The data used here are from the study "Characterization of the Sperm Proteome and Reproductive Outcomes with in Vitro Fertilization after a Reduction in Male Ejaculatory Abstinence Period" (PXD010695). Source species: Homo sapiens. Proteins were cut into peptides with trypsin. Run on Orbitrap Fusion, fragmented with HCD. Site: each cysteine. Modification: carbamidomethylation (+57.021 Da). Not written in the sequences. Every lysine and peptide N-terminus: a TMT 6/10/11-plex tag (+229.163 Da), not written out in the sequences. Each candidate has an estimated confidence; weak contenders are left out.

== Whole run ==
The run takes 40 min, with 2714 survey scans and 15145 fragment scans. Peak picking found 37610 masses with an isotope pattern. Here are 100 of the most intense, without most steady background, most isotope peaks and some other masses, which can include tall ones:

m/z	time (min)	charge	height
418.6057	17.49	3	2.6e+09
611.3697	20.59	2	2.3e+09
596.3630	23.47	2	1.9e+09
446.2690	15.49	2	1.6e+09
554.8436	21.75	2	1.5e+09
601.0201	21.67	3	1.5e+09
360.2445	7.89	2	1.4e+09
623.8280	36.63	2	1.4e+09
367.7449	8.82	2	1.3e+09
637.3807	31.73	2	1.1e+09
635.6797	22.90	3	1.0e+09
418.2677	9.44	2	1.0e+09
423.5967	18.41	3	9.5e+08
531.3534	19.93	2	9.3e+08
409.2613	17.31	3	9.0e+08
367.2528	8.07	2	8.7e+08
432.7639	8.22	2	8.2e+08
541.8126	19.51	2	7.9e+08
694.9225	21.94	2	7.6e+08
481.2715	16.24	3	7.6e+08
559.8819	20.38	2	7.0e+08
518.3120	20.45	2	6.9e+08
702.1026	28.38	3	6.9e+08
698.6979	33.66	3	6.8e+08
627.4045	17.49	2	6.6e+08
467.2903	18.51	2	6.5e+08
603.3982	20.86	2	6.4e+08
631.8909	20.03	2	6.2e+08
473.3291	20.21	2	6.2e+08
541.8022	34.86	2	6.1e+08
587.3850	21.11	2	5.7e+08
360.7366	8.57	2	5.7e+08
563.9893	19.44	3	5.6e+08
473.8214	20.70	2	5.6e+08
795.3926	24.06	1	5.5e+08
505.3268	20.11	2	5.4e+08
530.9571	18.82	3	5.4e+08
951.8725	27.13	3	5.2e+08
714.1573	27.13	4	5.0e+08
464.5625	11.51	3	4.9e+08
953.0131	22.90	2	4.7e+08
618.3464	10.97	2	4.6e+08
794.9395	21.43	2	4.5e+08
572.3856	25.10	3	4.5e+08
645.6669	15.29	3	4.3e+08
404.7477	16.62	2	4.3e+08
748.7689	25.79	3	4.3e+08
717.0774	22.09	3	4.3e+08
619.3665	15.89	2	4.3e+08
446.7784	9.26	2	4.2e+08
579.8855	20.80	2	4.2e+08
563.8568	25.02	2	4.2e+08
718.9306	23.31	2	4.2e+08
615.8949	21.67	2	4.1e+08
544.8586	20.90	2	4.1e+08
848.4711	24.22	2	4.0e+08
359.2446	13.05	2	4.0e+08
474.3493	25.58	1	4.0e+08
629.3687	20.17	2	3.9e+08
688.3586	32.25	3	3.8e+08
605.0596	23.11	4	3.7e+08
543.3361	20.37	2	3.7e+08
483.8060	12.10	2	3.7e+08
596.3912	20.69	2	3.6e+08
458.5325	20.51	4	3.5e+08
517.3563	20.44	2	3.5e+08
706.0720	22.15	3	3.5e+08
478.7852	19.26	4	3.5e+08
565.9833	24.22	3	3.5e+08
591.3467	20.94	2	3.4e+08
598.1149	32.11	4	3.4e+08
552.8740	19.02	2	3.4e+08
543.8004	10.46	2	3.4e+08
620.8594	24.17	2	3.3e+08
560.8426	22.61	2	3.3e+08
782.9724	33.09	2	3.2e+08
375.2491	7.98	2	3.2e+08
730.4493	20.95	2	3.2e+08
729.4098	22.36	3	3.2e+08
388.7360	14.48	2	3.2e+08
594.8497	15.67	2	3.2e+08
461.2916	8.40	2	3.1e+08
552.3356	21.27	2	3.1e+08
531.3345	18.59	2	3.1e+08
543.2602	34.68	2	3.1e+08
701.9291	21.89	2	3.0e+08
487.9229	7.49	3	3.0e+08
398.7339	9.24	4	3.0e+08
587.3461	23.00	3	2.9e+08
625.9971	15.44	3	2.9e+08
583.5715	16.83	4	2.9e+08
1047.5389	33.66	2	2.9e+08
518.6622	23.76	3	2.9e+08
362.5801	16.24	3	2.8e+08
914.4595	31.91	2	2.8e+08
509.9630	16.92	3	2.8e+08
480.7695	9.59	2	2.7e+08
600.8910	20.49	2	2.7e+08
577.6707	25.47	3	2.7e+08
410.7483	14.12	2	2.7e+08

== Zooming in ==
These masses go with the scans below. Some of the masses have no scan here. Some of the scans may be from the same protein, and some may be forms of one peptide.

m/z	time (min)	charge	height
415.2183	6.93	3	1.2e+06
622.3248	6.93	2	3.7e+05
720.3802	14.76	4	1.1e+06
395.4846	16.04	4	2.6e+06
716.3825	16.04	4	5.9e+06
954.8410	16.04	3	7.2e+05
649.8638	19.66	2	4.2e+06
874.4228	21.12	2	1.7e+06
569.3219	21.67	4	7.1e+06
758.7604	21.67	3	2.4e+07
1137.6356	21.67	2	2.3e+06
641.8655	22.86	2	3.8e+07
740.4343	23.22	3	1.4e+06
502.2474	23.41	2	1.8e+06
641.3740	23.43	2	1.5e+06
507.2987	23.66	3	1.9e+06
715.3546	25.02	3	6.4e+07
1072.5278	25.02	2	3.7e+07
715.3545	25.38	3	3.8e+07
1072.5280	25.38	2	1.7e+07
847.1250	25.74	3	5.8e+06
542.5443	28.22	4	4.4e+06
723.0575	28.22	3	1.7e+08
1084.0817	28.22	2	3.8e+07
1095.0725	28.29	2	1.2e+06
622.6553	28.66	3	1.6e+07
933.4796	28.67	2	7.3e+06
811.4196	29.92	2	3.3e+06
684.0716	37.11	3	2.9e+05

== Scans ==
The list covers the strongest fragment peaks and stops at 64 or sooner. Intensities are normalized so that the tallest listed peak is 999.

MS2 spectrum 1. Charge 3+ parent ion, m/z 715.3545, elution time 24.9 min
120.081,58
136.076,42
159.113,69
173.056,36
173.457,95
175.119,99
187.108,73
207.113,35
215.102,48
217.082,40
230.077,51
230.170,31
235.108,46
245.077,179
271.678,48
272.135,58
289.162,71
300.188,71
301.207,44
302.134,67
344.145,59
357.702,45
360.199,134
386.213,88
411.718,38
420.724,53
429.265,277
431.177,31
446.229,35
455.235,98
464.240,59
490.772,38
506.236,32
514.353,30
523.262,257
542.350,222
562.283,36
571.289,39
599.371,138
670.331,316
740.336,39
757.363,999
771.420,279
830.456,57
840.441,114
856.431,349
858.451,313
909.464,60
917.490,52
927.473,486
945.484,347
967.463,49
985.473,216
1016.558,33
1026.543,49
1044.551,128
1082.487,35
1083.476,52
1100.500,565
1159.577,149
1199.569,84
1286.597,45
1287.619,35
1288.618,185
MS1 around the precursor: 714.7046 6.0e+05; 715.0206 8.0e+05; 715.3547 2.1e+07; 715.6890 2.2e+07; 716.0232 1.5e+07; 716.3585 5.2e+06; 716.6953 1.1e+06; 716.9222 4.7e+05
What it could be:
1. AQLGN[+0.9840]GSSVDEVSFYANR | almost certain
Source protein: A-kinase anchor protein 3 (AKAP3, O75969)
Matched peaks: 120.081 = imm F | 136.076 = imm Y | 159.113 = int SV-CO | 173.056 = int GN[+0.9840] | 175.119 = y1 | 187.108 = int SV | 207.113 = int SF-CO | 215.102 = int VD | 217.082 = int DE-CO | 230.077 = int GN[+0.9840]G | 230.170 = cleaved tag | 235.108 = int SF | 245.077 = int DE | 272.135 = y2-NH3 | 289.162 = y2 | 301.207 = b1 | 302.134 = int SVD | 344.145 = int VDE | 360.199 = y3 | 429.265 = b2 | 431.177 = int SVDE | 506.236 = y4-NH3 | 514.353 = a3 | 523.262 = y4 | 542.350 = b3 | 599.371 = b4 | 670.331 = y5 | 740.336 = y6-NH3 | 757.363 = y6 | 771.420 = b6 | 830.456 = a7 | 840.441 = b7-H2O | 856.431 = y7 | 858.451 = b7 | 917.490 = a8 | 927.473 = b8-H2O | 945.484 = b8 | 967.463 = y8-H2O | 985.473 = y8 | 1016.558 = a9 | 1026.543 = b9-H2O | 1044.551 = b9 | 1082.487 = y9-H2O | 1083.476 = y9-NH3 | 1100.500 = y9 | 1159.577 = b10 | 1199.569 = y10 | 1286.597 = y11 | 1288.618 = b11

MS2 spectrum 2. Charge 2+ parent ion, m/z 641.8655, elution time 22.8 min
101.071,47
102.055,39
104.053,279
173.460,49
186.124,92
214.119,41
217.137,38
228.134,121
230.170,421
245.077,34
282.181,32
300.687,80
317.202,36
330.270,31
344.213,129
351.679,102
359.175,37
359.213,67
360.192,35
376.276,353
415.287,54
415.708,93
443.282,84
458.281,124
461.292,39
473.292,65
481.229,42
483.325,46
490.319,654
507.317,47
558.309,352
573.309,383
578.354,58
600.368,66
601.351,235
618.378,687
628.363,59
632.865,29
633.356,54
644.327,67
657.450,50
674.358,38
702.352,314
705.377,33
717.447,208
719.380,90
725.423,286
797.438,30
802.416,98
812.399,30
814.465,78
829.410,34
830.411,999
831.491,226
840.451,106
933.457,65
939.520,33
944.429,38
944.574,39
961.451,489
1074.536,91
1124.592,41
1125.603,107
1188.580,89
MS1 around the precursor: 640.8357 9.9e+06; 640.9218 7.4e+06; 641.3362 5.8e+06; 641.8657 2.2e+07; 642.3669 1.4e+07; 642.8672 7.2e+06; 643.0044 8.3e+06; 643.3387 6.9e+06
What it could be:
1. NVN[+0.9840]FAMK | almost certain
Source protein: A-kinase anchor protein 3 (AKAP3, O75969)
Matched peaks: 104.053 = imm M | 230.170 = cleaved tag | 344.213 = b1 | 376.276 = y1 | 415.287 = a2 | 443.282 = b2 | 507.317 = y2 | 558.309 = b3 | 578.354 = y3 | 632.865 = parent-H2O++ | 633.356 = parent-NH3++ | 705.377 = b4 | 725.423 = y4 | 840.451 = y5 | 939.520 = y6

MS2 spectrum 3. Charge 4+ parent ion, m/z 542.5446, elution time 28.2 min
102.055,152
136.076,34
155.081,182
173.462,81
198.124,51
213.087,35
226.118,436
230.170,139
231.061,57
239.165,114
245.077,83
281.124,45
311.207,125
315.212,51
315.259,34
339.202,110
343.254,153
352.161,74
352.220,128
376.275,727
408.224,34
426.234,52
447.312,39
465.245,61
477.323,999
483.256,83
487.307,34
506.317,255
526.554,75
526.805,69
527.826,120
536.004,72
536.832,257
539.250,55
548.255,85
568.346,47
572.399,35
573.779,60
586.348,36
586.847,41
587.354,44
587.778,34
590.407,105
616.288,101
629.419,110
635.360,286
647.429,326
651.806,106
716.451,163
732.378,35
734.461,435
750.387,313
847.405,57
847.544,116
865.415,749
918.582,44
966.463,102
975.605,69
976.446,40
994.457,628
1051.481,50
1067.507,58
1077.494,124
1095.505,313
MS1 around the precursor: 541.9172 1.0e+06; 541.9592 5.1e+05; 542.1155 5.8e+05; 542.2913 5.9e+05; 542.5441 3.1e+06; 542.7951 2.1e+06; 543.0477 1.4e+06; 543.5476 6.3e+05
What it could be:
1. LYEDDETPGALSGLTK | almost certain
Source protein: A-kinase anchor protein 3 (AKAP3, O75969)
Matched peaks: 102.055 = imm E | 136.076 = imm Y | 155.081 = int PG | 226.118 = int PGA | 230.170 = cleaved tag | 231.061 = int DD | 239.165 = y2++ | 245.077 = int ED | 315.212 = y4-H2O++ | 315.259 = a1 | 339.202 = int PGAL | 343.254 = b1 | 376.275 = y1 | 426.234 = int PGALS | 477.323 = y2 | 483.256 = int PGALSG | 506.317 = b2 | 527.826 = y9-H2O++ | 536.832 = y9++ | 572.399 = y3-H2O | 587.354 = y10++ | 590.407 = y3 | 629.419 = y4-H2O | 635.360 = b3 | 647.429 = y4 | 716.451 = y5-H2O | 732.378 = b4-H2O | 734.461 = y5 | 750.387 = b4 | 847.405 = b5-H2O | 847.544 = y6 | 865.415 = b5 | 918.582 = y7 | 966.463 = a6 | 975.605 = y8 | 976.446 = b6-H2O | 994.457 = b6 | 1067.507 = a7 | 1077.494 = b7-H2O | 1095.505 = b7

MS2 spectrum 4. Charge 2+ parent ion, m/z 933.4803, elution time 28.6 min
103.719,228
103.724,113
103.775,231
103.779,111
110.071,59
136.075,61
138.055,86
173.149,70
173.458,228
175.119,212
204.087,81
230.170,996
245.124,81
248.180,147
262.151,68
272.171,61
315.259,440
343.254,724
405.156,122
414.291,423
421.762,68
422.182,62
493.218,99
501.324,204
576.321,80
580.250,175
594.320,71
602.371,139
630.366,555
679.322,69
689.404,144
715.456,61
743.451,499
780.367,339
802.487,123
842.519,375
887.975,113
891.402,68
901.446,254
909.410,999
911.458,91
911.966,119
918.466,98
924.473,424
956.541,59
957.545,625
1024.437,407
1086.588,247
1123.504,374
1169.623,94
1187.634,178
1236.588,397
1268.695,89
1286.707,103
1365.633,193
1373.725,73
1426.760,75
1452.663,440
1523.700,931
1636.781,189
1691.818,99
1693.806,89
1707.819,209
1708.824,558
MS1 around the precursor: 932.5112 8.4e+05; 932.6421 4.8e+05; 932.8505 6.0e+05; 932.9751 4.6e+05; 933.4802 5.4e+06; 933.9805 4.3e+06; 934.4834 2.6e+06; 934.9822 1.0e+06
What it could be:
1. IASELVN[+0.9840]ETVSACSR | almost certain
Source protein: A-kinase anchor protein 3 (AKAP3, O75969)
Matched peaks: 175.119 = y1 | 230.170 = cleaved tag | 245.124 = y2-NH3 | 262.151 = y2 | 315.259 = a1 | 343.254 = b1 | 405.156 = y3-NH3 | 414.291 = b2 | 422.182 = y3 | 493.218 = y4 | 501.324 = b3 | 580.250 = y5 | 602.371 = a4 | 630.366 = b4 | 679.322 = y6 | 715.456 = a5 | 743.451 = b5 | 780.367 = y7 | 842.519 = b6 | 891.402 = y8-H2O | 909.410 = y8 | 924.473 = parent-H2O++ | 957.545 = b7 | 1024.437 = y9 | 1086.588 = b8 | 1123.504 = y10 | 1169.623 = b9-H2O | 1187.634 = b9 | 1236.588 = y11 | 1268.695 = b10-H2O | 1286.707 = b10 | 1365.633 = y12 | 1373.725 = b11 | 1426.760 = b12-H2O | 1452.663 = y13 | 1523.700 = y14

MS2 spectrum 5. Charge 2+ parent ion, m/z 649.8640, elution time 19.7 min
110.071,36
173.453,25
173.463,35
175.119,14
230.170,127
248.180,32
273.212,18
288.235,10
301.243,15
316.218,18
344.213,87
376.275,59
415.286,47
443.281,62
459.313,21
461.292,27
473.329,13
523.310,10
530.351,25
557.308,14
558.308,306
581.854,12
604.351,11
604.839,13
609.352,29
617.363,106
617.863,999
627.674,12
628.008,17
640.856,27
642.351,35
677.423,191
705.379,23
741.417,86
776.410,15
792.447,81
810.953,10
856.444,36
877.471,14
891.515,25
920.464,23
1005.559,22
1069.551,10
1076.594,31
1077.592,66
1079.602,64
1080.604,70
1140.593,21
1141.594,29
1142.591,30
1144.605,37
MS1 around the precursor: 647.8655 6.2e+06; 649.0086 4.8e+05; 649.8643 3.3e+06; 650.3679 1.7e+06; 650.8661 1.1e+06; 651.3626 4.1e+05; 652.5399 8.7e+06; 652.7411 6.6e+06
Against scan 2, this peptide measures about 16.00 Da heavier. Shared peaks include scan 2's b1, b2, b3, b4 and y1. Shifted by that mass: scan 2's y2 to 523.310, y4 to 741.417, y5 to 856.444.
What it could be:
1. NVN[+0.9840]FAM[+15.9949]K | almost certain
Source protein: A-kinase anchor protein 3 (AKAP3, O75969)
Matched peaks: 230.170 = cleaved tag | 316.218 = a1 | 344.213 = b1 | 376.275 = y1 | 415.286 = a2 | 443.281 = b2 | 459.313 = y2-CH4SO | 523.310 = y2 | 530.351 = y3-CH4SO | 558.308 = b3 | 617.863 = parent-CH4SO++ | 640.856 = parent-H2O++ | 677.423 = y4-CH4SO | 705.379 = b4 | 741.417 = y4 | 776.410 = b5 | 792.447 = y5-CH4SO | 856.444 = y5 | 891.515 = y6-CH4SO

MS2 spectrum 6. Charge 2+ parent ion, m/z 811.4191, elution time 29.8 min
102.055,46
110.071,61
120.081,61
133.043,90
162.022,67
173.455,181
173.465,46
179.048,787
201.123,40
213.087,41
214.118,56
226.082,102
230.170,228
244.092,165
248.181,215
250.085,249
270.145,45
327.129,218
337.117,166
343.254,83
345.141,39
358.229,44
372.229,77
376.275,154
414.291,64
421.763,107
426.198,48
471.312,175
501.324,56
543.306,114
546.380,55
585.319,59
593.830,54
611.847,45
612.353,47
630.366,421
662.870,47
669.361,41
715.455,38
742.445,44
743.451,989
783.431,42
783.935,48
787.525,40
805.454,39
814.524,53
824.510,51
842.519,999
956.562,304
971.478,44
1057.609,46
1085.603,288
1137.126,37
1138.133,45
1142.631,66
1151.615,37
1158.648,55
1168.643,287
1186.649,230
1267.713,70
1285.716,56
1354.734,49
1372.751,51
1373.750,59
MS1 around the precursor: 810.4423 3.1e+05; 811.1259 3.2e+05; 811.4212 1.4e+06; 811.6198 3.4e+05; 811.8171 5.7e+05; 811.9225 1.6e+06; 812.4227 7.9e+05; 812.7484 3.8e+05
Compared with scan 4, this peptide measures about 244.12 Da lighter. The peaks in common include that scan's b1, b2, b3, b4, b5 and b6.
What it could be:
1. IASELVNETVSAC | almost certain
Source protein: A-kinase anchor protein 3 (AKAP3, O75969)
Matched peaks: 102.055 = imm E | 133.043 = imm C(cam) | 179.048 = y1 | 201.123 = int TV | 214.118 = int VN | 226.082 = int NE-H2O | 230.170 = cleaved tag | 244.092 = int NE | 250.085 = y2 | 327.129 = int NET-H2O | 337.117 = y3 | 343.254 = b1 | 345.141 = int NET | 414.291 = b2 | 501.324 = b3 | 612.353 = b4-H2O | 630.366 = b4 | 715.455 = a5 | 743.451 = b5 | 814.524 = a6 | 824.510 = b6-H2O | 842.519 = b6 | 956.562 = b7 | 1057.609 = a8 | 1085.603 = b8 | 1168.643 = b9-H2O | 1186.649 = b9 | 1267.713 = b10-H2O | 1285.716 = b10 | 1354.734 = b11-H2O | 1372.751 = b11 | 1373.750 = b11 isotope

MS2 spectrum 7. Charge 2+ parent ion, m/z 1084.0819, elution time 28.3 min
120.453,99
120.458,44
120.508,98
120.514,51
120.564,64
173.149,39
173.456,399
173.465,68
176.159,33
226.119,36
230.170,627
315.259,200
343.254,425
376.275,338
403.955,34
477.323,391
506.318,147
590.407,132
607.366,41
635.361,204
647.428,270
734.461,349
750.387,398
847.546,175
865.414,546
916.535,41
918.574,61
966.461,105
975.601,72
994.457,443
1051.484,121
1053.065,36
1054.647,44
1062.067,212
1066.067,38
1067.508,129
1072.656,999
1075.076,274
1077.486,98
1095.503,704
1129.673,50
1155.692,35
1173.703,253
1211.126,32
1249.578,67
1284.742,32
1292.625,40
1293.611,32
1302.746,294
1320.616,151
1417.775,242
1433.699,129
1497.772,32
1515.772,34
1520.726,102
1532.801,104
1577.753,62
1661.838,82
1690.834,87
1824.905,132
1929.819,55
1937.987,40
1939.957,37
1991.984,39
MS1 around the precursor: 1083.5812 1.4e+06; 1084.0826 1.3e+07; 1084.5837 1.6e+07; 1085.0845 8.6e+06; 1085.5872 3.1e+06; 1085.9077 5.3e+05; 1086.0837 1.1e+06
Same neutral mass as scan 3, at another charge and at about the same time. The peaks in common include scan 3's y1, y2, y3, y4, y5, y6, y7 and y8.
What it could be:
1. LYEDDETPGALSGLTK | almost certain
Source protein: A-kinase anchor protein 3 (AKAP3, O75969)
Matched peaks: 226.119 = int PGA | 230.170 = cleaved tag | 315.259 = a1 | 343.254 = b1 | 376.275 = y1 | 477.323 = y2 | 506.318 = b2 | 590.407 = y3 | 607.366 = a3 | 635.361 = b3 | 647.428 = y4 | 734.461 = y5 | 750.387 = b4 | 847.546 = y6 | 865.414 = b5 | 918.574 = y7 | 966.461 = a6 | 975.601 = y8 | 994.457 = b6 | 1054.647 = y9-H2O | 1067.508 = a7 | 1072.656 = y9 | 1075.076 = parent-H2O++ | 1077.486 = b7-H2O | 1095.503 = b7 | 1155.692 = y10-H2O | 1173.703 = y10 | 1249.578 = b9 | 1284.742 = y11-H2O | 1292.625 = a10 | 1302.746 = y11 | 1320.616 = b10 | 1417.775 = y12 | 1433.699 = b11 | 1515.772 = y13-NH3 | 1520.726 = b12 | 1532.801 = y13 | 1577.753 = b13 | 1661.838 = y14 | 1690.834 = b14 | 1824.905 = y15

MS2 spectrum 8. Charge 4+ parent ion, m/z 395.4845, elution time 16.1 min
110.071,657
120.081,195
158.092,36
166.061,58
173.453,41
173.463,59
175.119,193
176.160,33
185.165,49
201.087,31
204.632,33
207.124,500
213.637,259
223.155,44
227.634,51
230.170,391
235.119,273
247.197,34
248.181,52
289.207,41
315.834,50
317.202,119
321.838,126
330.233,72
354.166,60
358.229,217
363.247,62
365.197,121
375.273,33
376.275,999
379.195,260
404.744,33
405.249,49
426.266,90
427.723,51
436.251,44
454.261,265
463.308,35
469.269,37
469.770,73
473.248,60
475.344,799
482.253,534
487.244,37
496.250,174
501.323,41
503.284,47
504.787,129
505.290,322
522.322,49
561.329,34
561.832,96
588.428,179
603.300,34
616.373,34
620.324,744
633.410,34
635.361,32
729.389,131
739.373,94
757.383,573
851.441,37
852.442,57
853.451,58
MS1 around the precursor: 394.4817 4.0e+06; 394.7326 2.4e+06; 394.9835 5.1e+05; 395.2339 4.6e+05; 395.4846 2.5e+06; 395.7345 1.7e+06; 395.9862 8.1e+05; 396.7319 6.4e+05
What it could be:
1. QFDHPHIVK | almost certain
Source protein: Focal adhesion kinase 1 (PTK2, Q05397)
Matched peaks: 110.071 = imm H | 120.081 = imm F | 207.124 = int HP-CO | 230.170 = cleaved tag | 235.119 = int HP | 330.233 = a1 | 358.229 = b1 | 363.247 = y4++ | 376.275 = y1 | 379.195 = b4++ | 427.723 = b5++ | 475.344 = y2 | 487.244 = b6-H2O++ | 496.250 = b6++ | 588.428 = y3 | 603.300 = b3-NH3 | 620.324 = b3 | 729.389 = a4 | 739.373 = b4-H2O | 757.383 = b4

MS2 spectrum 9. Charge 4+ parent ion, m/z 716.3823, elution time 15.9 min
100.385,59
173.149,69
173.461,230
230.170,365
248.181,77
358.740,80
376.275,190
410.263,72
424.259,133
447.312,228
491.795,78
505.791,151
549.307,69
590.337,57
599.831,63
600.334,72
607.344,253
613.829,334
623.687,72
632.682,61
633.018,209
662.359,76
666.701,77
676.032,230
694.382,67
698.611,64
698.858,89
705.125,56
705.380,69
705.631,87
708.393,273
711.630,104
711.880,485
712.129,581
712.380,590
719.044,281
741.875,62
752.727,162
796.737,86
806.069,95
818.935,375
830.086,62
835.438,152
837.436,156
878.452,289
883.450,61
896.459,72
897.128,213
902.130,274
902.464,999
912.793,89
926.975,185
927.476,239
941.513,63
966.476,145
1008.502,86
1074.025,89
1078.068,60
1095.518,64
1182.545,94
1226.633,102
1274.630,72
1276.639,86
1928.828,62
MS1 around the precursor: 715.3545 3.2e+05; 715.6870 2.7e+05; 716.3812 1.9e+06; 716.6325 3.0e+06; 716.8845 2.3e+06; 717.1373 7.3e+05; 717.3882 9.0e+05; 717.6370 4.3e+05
What it could be:
1. EKMYSEPKSEEETCAK | almost certain
Source protein: A-kinase anchor protein 3 (AKAP3, O75969)
Matched peaks: 230.170 = cleaved tag | 358.740 = b2++ | 376.275 = y1 | 424.259 = b3++ | 447.312 = y2 | 505.791 = b4++ | 549.307 = b5++ | 607.344 = y3 | 613.829 = b6++ | 633.018 = b10+++ | 662.359 = b7++ | 676.032 = b11+++ | 708.393 = y4 | 711.880 = parent-H2O++++ | 712.129 = parent-NH3++++ | 712.380 = parent-NH3++++ isotope | 719.044 = b12+++ | 752.727 = b13+++ | 806.069 = b14+++ | 818.935 = y10++ | 835.438 = y15+++ | 837.436 = y5 | 883.450 = y11++ | 926.975 = y12++ | 927.476 = y12++ isotope | 966.476 = y6 | 1008.502 = y13++ | 1074.025 = y14++ | 1078.068 = b12++ | 1095.518 = y7 | 1182.545 = y8

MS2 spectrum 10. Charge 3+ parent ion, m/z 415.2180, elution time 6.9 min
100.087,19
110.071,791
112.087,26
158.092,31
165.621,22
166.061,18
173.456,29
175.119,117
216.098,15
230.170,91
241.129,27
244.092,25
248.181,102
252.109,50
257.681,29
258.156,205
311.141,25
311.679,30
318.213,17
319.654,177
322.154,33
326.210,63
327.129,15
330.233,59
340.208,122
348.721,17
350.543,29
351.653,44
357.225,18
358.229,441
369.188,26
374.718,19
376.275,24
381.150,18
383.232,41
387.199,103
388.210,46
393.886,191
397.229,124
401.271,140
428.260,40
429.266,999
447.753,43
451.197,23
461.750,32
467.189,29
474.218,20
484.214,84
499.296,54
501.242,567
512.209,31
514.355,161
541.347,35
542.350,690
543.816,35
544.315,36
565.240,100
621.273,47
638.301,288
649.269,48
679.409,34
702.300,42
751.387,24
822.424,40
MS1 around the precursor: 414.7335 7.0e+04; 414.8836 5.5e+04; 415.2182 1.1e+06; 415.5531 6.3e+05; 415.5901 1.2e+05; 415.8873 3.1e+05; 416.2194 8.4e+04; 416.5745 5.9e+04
What it could be:
1. QAIHNEM[+15.9949]R | almost certain
Source protein: A-kinase anchor protein 3 (AKAP3, O75969)
Matched peaks: 110.071 = imm H | 112.087 = imm R-NH3 | 158.092 = y1-NH3 | 175.119 = y1 | 216.098 = int NE-CO | 230.170 = cleaved tag | 244.092 = int NE | 252.109 = int HN | 258.156 = y2-CH4SO | 319.654 = y5-CH4SO++ | 322.154 = y2 | 330.233 = a1 | 340.208 = b4++ | 351.653 = y5++ | 358.229 = b1 | 381.150 = int HNE | 387.199 = y3-CH4SO | 393.886 = parent-CH4SO+++ | 397.229 = b5++ | 401.271 = a2 | 429.266 = b2 | 451.197 = y3 | 461.750 = b6++ | 501.242 = y4-CH4SO | 514.355 = a3 | 542.350 = b3 | 565.240 = y4 | 638.301 = y5-CH4SO | 679.409 = b4 | 702.300 = y5 | 751.387 = y6-CH4SO | 822.424 = y7-CH4SO

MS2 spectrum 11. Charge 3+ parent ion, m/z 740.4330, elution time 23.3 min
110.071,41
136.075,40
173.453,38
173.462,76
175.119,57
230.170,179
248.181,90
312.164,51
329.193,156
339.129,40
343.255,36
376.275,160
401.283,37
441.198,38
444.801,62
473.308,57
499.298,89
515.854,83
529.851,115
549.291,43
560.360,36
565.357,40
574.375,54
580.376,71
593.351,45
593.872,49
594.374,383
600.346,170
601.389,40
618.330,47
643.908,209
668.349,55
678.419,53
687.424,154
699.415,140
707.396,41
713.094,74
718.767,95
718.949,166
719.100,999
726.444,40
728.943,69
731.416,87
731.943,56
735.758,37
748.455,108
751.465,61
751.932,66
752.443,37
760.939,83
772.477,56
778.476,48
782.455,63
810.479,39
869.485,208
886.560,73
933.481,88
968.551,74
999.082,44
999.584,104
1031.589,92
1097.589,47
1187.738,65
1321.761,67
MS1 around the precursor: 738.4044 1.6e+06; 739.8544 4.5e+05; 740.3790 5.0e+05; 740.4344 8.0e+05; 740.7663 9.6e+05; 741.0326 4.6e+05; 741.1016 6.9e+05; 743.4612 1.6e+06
What it could be:
1. KTLSGLEVSM[+15.9949]VTAVPGR | almost certain
Source protein: Glutathione reductase, mitochondrial (GSR, P00390)
Matched peaks: 175.119 = y1 | 230.170 = cleaved tag | 312.164 = y3-NH3 | 329.193 = y3 | 401.283 = b3++ | 444.801 = b4++ | 473.308 = b5++ | 499.298 = y5 | 529.851 = b6++ | 594.374 = b7++ | 600.346 = y6 | 643.908 = b8++ | 678.419 = b9-H2O++ | 687.424 = b9++ | 699.415 = y7 | 719.100 = parent-CH4SO+++ | 751.932 = b10-H2O++ | 760.939 = b10++ | 782.455 = y8-CH4SO | 810.479 = b11++ | 869.485 = y9-CH4SO | 933.481 = y9 | 968.551 = y10-CH4SO | 1097.589 = y11-CH4SO | 1187.738 = b7

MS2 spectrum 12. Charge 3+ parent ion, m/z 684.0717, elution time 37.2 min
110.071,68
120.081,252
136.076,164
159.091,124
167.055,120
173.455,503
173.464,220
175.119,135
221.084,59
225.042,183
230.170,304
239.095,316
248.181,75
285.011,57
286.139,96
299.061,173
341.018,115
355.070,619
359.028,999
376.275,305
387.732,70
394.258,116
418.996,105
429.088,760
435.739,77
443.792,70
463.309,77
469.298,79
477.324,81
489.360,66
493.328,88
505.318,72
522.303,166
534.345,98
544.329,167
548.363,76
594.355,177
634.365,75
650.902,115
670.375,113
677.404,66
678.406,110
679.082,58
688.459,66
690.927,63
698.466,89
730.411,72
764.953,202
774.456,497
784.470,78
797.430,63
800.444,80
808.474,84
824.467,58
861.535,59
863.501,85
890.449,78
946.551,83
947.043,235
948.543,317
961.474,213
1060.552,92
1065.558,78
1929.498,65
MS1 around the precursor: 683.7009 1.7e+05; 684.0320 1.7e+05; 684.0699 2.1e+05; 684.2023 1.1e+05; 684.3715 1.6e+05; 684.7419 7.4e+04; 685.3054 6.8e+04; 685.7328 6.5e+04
What it could be:
1. AKEVVSDLIDSFLR | almost certain
Source protein: A-kinase anchor protein 3 (AKAP3, O75969)
Matched peaks: 120.081 = imm F | 175.119 = y1 | 230.170 = cleaved tag | 394.258 = b3++ | 443.792 = b4++ | 493.328 = b5++ | 522.303 = y4 | 594.355 = b7++ | 650.902 = b8++ | 764.953 = b10++ | 808.474 = b11++ | 863.501 = y7 | 1065.558 = y9

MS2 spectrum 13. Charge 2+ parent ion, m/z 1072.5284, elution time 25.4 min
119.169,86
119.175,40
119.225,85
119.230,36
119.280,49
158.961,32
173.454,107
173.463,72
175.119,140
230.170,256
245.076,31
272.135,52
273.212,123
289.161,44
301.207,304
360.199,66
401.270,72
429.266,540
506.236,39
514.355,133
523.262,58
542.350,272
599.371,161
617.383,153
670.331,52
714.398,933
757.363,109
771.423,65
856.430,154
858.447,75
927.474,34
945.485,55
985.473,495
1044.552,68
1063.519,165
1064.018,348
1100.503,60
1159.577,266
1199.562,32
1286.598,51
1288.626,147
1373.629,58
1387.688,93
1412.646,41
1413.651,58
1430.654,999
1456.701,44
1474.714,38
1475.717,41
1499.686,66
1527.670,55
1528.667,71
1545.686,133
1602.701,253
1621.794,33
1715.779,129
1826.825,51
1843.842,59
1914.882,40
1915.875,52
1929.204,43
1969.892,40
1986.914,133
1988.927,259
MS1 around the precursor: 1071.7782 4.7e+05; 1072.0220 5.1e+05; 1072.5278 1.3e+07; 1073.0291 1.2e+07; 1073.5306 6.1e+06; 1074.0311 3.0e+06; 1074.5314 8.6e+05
The same neutral mass as scan 1, in a different charge state and at about the same time. Recurring here: scan 1's y4, y5, y6, y7, y8, y9, y10 and y11.
What it could be:
1. AQLGN[+0.9840]GSSVDEVSFYANR | almost certain
Source protein: A-kinase anchor protein 3 (AKAP3, O75969)
Matched peaks: 175.119 = y1 | 230.170 = cleaved tag | 245.076 = int DE | 272.135 = y2-NH3 | 273.212 = a1 | 289.161 = y2 | 301.207 = b1 | 360.199 = y3 | 401.270 = a2 | 429.266 = b2 | 506.236 = y4-NH3 | 514.355 = a3 | 523.262 = y4 | 542.350 = b3 | 599.371 = b4 | 670.331 = y5 | 714.398 = b5 | 757.363 = y6 | 771.423 = b6 | 856.430 = y7 | 858.447 = b7 | 927.474 = b8-H2O | 945.485 = b8 | 985.473 = y8 | 1044.552 = b9 | 1063.519 = parent-H2O++ | 1064.018 = parent-NH3++ | 1100.503 = y9 | 1159.577 = b10 | 1199.562 = y10 | 1286.598 = y11 | 1288.626 = b11 | 1373.629 = y12 | 1387.688 = b12 | 1412.646 = y13-H2O | 1413.651 = y13-H2O isotope | 1430.654 = y13 | 1456.701 = b13-H2O | 1474.714 = b13 | 1475.717 = b13 isotope | 1527.670 = y14-H2O | 1528.667 = y14-NH3 | 1545.686 = y14 | 1602.701 = y15 | 1621.794 = b14 | 1715.779 = y16 | 1826.825 = y17-NH3 | 1843.842 = y17

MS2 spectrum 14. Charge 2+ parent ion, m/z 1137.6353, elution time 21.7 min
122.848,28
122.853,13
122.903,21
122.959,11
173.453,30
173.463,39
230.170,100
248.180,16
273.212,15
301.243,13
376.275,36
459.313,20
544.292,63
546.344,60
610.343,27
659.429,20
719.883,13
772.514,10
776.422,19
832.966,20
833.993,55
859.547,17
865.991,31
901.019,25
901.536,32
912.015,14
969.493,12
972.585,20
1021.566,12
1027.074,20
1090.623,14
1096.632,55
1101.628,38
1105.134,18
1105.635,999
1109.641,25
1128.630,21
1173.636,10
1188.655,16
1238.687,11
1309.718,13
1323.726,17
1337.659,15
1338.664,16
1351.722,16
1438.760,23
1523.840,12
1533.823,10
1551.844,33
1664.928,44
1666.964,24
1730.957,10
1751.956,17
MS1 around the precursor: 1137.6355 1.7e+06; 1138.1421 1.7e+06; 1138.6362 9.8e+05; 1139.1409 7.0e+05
What it could be:
1. AQDKAESYSLISM[+15.9949]K | almost certain
Source protein: A-kinase anchor protein 3 (AKAP3, O75969)
Matched peaks: 230.170 = cleaved tag | 273.212 = a1 | 376.275 = y1 | 459.313 = y2-CH4SO | 544.292 = b3 | 546.344 = y3-CH4SO | 610.343 = y3 | 659.429 = y4-CH4SO | 719.883 = b9++ | 772.514 = y5-CH4SO | 776.422 = b10++ | 832.966 = b11++ | 833.993 = y11-CH4SO++ | 859.547 = y6-CH4SO | 865.991 = y11++ | 972.585 = b5 | 1101.628 = b6 | 1105.635 = parent-CH4SO++ | 1109.641 = y8-CH4SO | 1128.630 = parent-H2O++ | 1173.636 = y8 | 1188.655 = b7 | 1238.687 = y9-CH4SO | 1309.718 = y10-CH4SO | 1323.726 = a8 | 1351.722 = b8 | 1438.760 = b9 | 1523.840 = a10 | 1533.823 = b10-H2O | 1551.844 = b10 | 1664.928 = b11 | 1751.956 = b12

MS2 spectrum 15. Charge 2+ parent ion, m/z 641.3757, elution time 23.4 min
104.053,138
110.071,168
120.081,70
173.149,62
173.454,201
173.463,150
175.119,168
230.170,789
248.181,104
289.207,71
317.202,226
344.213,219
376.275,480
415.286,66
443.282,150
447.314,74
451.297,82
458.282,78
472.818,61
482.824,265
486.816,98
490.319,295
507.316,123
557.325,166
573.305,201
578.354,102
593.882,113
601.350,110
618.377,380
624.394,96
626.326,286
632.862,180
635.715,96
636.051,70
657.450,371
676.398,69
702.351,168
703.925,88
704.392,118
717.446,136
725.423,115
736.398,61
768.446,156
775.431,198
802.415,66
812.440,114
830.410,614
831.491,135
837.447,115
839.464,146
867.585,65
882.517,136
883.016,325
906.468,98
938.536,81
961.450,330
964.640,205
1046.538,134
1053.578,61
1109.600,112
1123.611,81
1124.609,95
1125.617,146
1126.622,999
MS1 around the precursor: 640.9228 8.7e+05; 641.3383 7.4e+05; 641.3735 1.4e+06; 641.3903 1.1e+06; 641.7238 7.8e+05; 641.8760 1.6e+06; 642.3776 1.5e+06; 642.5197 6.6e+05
Against scan 2, the neutral mass is about 0.98 Da lighter. The peaks in common include scan 2's b1, b2, y1, y2, y3 and y4. Shifted by that mass: scan 2's b3 to 557.325, b4 to 704.392, y5 to 839.464, y6 to 938.536.
What it could be:
1. NVNFAMK | almost certain
Source protein: A-kinase anchor protein 3 (AKAP3, O75969)
Matched peaks: 104.053 = imm M | 120.081 = imm F | 230.170 = cleaved tag | 344.213 = b1 | 376.275 = y1 | 415.286 = a2 | 443.282 = b2 | 507.316 = y2 | 557.325 = b3 | 578.354 = y3 | 632.862 = parent-NH3++ | 676.398 = a4 | 704.392 = b4 | 725.423 = y4 | 775.431 = b5 | 839.464 = y5 | 906.468 = b6 | 938.536 = y6
Probably mixed in: SPPIPLAK (2+, m/z 640.92): 447.314 = y2 | 624.394 = b4 | 657.450 = y4 | 867.585 = y6 | 964.640 = y7

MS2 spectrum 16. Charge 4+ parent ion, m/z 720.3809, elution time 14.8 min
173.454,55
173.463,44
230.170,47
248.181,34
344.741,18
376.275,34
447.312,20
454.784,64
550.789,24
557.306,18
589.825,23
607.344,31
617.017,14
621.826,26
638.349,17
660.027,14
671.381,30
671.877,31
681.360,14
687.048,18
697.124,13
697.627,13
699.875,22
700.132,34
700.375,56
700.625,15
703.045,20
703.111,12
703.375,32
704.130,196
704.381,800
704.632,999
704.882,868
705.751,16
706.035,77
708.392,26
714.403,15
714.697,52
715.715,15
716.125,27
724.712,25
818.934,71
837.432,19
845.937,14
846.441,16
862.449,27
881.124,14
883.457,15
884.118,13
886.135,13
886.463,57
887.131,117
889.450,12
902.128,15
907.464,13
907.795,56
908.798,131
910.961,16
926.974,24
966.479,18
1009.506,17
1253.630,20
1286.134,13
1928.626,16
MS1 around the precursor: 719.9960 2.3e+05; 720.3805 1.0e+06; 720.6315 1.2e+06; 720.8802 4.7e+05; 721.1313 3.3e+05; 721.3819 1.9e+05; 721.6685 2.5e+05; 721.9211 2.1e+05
Relative to scan 9, this peptide measures about 15.99 Da heavier. Shared peaks include scan 9's y2, y3, y4, y5, y6, y10++, y11++ and y12++. Shifted by that mass, divided by the ion's charge: that scan's b5++ to 557.306, b6++ to 621.826, b10+++ to 638.349, b11+++ to 681.360.
What it could be:
1. EKM[+15.9949]YSEPKSEEETCAK | highly likely
Source protein: A-kinase anchor protein 3 (AKAP3, O75969)
Matched peaks: 230.170 = cleaved tag | 376.275 = y1 | 447.312 = y2 | 557.306 = b5++ | 607.344 = y3 | 621.826 = b6++ | 638.349 = b10+++ | 681.360 = b11+++ | 704.381 = parent-CH4SO++++ | 704.632 = parent-CH4SO++++ isotope | 704.882 = parent-CH4SO++++ 2nd isotope | 708.392 = y4 | 716.125 = parent-NH3++++ | 818.934 = y10++ | 837.432 = y5 | 883.457 = y11++ | 926.974 = y12++ | 966.479 = y6

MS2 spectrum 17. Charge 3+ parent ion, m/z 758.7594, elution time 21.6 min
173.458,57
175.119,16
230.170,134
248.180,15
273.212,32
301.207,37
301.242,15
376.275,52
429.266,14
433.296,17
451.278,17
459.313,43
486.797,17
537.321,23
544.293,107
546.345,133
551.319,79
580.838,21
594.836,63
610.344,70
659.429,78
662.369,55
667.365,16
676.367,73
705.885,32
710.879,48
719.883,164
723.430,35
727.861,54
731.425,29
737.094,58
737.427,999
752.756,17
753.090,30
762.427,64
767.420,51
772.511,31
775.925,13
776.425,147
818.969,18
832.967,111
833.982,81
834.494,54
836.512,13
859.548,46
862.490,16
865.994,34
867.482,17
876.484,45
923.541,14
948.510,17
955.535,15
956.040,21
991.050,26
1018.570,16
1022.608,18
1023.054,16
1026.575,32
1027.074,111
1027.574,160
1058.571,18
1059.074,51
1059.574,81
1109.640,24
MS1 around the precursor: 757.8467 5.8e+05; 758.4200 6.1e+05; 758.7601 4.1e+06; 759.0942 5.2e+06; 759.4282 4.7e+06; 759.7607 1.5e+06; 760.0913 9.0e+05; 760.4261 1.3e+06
The same neutral mass as scan 14, in a different charge state and at about the same time. The peaks in common include scan 14's b3, b9++, b10++, b11++, y1, y3 and y11++.
What it could be:
1. AQDKAESYSLISM[+15.9949]K | almost certain
Source protein: A-kinase anchor protein 3 (AKAP3, O75969)
Matched peaks: 230.170 = cleaved tag | 273.212 = a1 | 301.207 = b1 | 376.275 = y1 | 429.266 = b2 | 451.278 = b4++ | 459.313 = y2-CH4SO | 486.797 = b5++ | 544.293 = b3 | 546.345 = y3-CH4SO | 551.319 = b6++ | 594.836 = b7++ | 610.344 = y3 | 659.429 = y4-CH4SO | 667.365 = b8-H2O++ | 676.367 = b8++ | 710.879 = b9-H2O++ | 719.883 = b9++ | 723.430 = y4 | 737.427 = parent-CH4SO+++ | 752.756 = parent-H2O+++ | 753.090 = parent-NH3+++ | 767.420 = b10-H2O++ | 772.511 = y5-CH4SO | 776.425 = b10++ | 832.967 = b11++ | 836.512 = y5 | 859.548 = y6-CH4SO | 865.994 = y11++ | 867.482 = b12-H2O++ | 876.484 = b12++ | 923.541 = y6 | 1022.608 = y7-CH4SO | 1109.640 = y8-CH4SO

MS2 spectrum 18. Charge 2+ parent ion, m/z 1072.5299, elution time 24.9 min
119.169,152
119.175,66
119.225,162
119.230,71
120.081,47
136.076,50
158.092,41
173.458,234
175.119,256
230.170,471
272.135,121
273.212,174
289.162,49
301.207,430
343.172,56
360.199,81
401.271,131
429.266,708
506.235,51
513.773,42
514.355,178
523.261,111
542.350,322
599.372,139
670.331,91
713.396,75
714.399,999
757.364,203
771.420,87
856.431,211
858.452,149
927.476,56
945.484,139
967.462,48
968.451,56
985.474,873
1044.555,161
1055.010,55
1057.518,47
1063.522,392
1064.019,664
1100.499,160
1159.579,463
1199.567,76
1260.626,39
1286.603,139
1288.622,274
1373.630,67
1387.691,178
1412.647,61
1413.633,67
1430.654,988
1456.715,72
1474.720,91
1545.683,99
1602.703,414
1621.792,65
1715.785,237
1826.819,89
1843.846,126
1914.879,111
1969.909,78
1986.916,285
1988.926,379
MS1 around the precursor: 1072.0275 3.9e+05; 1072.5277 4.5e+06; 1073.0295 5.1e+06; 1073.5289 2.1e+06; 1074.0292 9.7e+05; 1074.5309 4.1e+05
Same precursor as scan 13. Recurring here: scan 13's y10, y11, y12, y13, y14, y15, y16 and y17.
What it could be:
1. AQLGN[+0.9840]GSSVDEVSFYANR | almost certain
Source protein: A-kinase anchor protein 3 (AKAP3, O75969)
Matched peaks: 120.081 = imm F | 136.076 = imm Y | 158.092 = y1-NH3 | 175.119 = y1 | 230.170 = cleaved tag | 272.135 = y2-NH3 | 273.212 = a1 | 289.162 = y2 | 301.207 = b1 | 343.172 = y3-NH3 | 360.199 = y3 | 401.271 = a2 | 429.266 = b2 | 506.235 = y4-NH3 | 514.355 = a3 | 523.261 = y4 | 542.350 = b3 | 599.372 = b4 | 670.331 = y5 | 714.399 = b5 | 757.364 = y6 | 771.420 = b6 | 856.431 = y7 | 858.452 = b7 | 927.476 = b8-H2O | 945.484 = b8 | 967.462 = y8-H2O | 968.451 = y8-NH3 | 985.474 = y8 | 1044.555 = b9 | 1063.522 = parent-H2O++ | 1064.019 = parent-NH3++ | 1100.499 = y9 | 1159.579 = b10 | 1199.567 = y10 | 1260.626 = a11 | 1286.603 = y11 | 1288.622 = b11 | 1373.630 = y12 | 1387.691 = b12 | 1412.647 = y13-H2O | 1413.633 = y13-NH3 | 1430.654 = y13 | 1456.715 = b13-H2O | 1474.720 = b13 | 1545.683 = y14 | 1602.703 = y15 | 1621.792 = b14 | 1715.785 = y16 | 1826.819 = y17-NH3 | 1843.846 = y17

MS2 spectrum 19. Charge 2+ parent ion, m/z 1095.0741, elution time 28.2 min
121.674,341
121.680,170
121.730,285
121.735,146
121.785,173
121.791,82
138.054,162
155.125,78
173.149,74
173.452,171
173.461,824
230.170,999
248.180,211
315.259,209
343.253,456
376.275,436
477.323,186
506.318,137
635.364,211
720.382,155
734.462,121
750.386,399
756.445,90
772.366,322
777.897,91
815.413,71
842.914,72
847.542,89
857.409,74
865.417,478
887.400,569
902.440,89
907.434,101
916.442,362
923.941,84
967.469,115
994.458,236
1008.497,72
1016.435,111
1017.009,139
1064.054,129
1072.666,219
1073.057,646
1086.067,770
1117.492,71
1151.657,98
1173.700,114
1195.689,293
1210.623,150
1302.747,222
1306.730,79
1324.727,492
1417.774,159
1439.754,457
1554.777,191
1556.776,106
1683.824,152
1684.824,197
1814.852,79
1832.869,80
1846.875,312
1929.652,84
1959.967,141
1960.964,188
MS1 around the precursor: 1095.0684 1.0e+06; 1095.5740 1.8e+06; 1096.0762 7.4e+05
Against scan 3, the neutral mass is about 21.98 Da heavier. The peaks in common include scan 3's b2, b3, b4, b5, y1, y2, y5 and y6. Shifted by that mass: that scan's b6 to 1016.435, b7 to 1117.492.
What it could be:
1. LYEDDETPGALSGLTK with a sodium ion in place of a proton (+21.982 Da); the site is not settled | highly likely
Source protein: A-kinase anchor protein 3 (AKAP3, O75969)
Matched peaks: 230.170 = cleaved tag | 315.259 = a1 | 343.253 = b1 | 376.275 = y1 | 477.323 = y2 | 506.318 = b2 | 635.364 = b3 | 720.382 = y12++ | 734.462 = y5 | 750.386 = b4 | 777.897 = y13++ | 847.542 = y6 | 865.417 = b5 | 923.941 = y15++ | 1016.435 = b6 | 1072.666 = y9 | 1086.067 = parent-H2O++ | 1117.492 = b7 | 1173.700 = y10 | 1306.730 = y11-H2O | 1324.727 = y11 | 1439.754 = y12 | 1554.777 = y13 | 1683.824 = y14 | 1684.824 = y14 isotope | 1846.875 = y15

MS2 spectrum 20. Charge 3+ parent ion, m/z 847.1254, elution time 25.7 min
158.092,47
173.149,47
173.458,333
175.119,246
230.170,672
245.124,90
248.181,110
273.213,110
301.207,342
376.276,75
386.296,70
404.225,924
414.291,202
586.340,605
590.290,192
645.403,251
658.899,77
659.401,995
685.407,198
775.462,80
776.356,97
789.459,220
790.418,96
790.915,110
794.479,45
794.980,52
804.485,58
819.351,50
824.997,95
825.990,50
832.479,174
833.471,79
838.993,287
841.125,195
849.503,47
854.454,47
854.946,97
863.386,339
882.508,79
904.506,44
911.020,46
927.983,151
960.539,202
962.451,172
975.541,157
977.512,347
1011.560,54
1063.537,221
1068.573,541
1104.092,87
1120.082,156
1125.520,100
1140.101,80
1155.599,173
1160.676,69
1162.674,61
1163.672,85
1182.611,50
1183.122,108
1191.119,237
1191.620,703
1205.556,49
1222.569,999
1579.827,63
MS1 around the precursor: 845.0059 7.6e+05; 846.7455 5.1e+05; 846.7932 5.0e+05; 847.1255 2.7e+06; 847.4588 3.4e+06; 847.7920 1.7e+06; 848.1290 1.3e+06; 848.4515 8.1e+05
What it could be:
1. AIGDVFQKPYVSGEADAASR | almost certain
Source protein: Protein phosphatase 1F (PPM1F, P49593)
Matched peaks: 158.092 = y1-NH3 | 175.119 = y1 | 230.170 = cleaved tag | 245.124 = y2-NH3 | 273.213 = a1 | 301.207 = b1 | 386.296 = a2 | 404.225 = y4 | 414.291 = b2 | 586.340 = b4 | 590.290 = y6 | 659.401 = b8++ | 685.407 = b5 | 776.356 = y8 | 789.459 = b10++ | 790.418 = y13++ | 790.915 = y13++ isotope | 804.485 = a6 | 832.479 = b6 | 838.993 = b11++ | 841.125 = parent-H2O+++ | 854.454 = y14++ | 863.386 = y9 | 882.508 = b12++ | 911.020 = b13++ | 927.983 = y15++ | 960.539 = b7 | 962.451 = y10 | 975.541 = b14++ | 977.512 = y16++ | 1063.537 = y18++ | 1068.573 = b16++ | 1104.092 = b17++ | 1120.082 = y19++ | 1125.520 = y11 | 1183.122 = b19++ | 1222.569 = y12 | 1579.827 = y13

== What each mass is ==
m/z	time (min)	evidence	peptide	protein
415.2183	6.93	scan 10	QAIHNEM[+15.9949]R	AKAP3
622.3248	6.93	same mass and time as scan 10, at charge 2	QAIHNEM[+15.9949]R	AKAP3
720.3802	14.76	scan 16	EKM[+15.9949]YSEPKSEEETCAK	AKAP3
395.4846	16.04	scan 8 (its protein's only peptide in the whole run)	QFDHPHIVK	PTK2 (rests on one peptide)
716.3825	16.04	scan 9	EKMYSEPKSEEETCAK	AKAP3
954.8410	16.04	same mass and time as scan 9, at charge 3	EKMYSEPKSEEETCAK	AKAP3
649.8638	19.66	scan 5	NVN[+0.9840]FAM[+15.9949]K	AKAP3
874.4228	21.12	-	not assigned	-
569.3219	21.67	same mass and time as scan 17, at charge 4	AQDKAESYSLISM[+15.9949]K	AKAP3
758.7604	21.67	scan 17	AQDKAESYSLISM[+15.9949]K	AKAP3
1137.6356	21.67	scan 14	AQDKAESYSLISM[+15.9949]K	AKAP3
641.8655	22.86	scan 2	NVN[+0.9840]FAMK	AKAP3
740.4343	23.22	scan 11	KTLSGLEVSM[+15.9949]VTAVPGR	GSR
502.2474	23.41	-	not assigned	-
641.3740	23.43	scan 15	NVNFAMK	AKAP3
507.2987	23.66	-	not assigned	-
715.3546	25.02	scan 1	AQLGN[+0.9840]GSSVDEVSFYANR	AKAP3
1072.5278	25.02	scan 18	AQLGN[+0.9840]GSSVDEVSFYANR	AKAP3
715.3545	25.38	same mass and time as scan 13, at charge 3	AQLGN[+0.9840]GSSVDEVSFYANR	AKAP3
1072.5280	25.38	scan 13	AQLGN[+0.9840]GSSVDEVSFYANR	AKAP3
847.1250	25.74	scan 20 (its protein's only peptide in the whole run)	AIGDVFQKPYVSGEADAASR	PPM1F (rests on one peptide)
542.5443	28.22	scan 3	LYEDDETPGALSGLTK	AKAP3
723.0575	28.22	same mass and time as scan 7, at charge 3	LYEDDETPGALSGLTK	AKAP3
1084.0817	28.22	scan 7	LYEDDETPGALSGLTK	AKAP3
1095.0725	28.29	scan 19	LYEDDETPGALSGLTK and a sodium ion in place of a proton (+21.982 Da), position not fixed by the fragments	AKAP3
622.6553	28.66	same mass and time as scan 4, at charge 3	IASELVN[+0.9840]ETVSACSR	AKAP3
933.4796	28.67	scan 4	IASELVN[+0.9840]ETVSACSR	AKAP3
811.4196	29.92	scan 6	IASELVNETVSAC	AKAP3
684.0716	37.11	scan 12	AKEVVSDLIDSFLR	AKAP3

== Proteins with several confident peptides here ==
- Scans 1, 2, 3, 4, 5, 6, 7, 9, 10, 12, 13, 14, 15, 16, 17, 18 and 19: 9 peptides of A-kinase anchor protein 3 (AKAP3, O75969). These scans cover residues 113-130, 174-188, 326-339, 397-410, 419-425, 432-447, 640-655 and 735-742 of its 853 residues.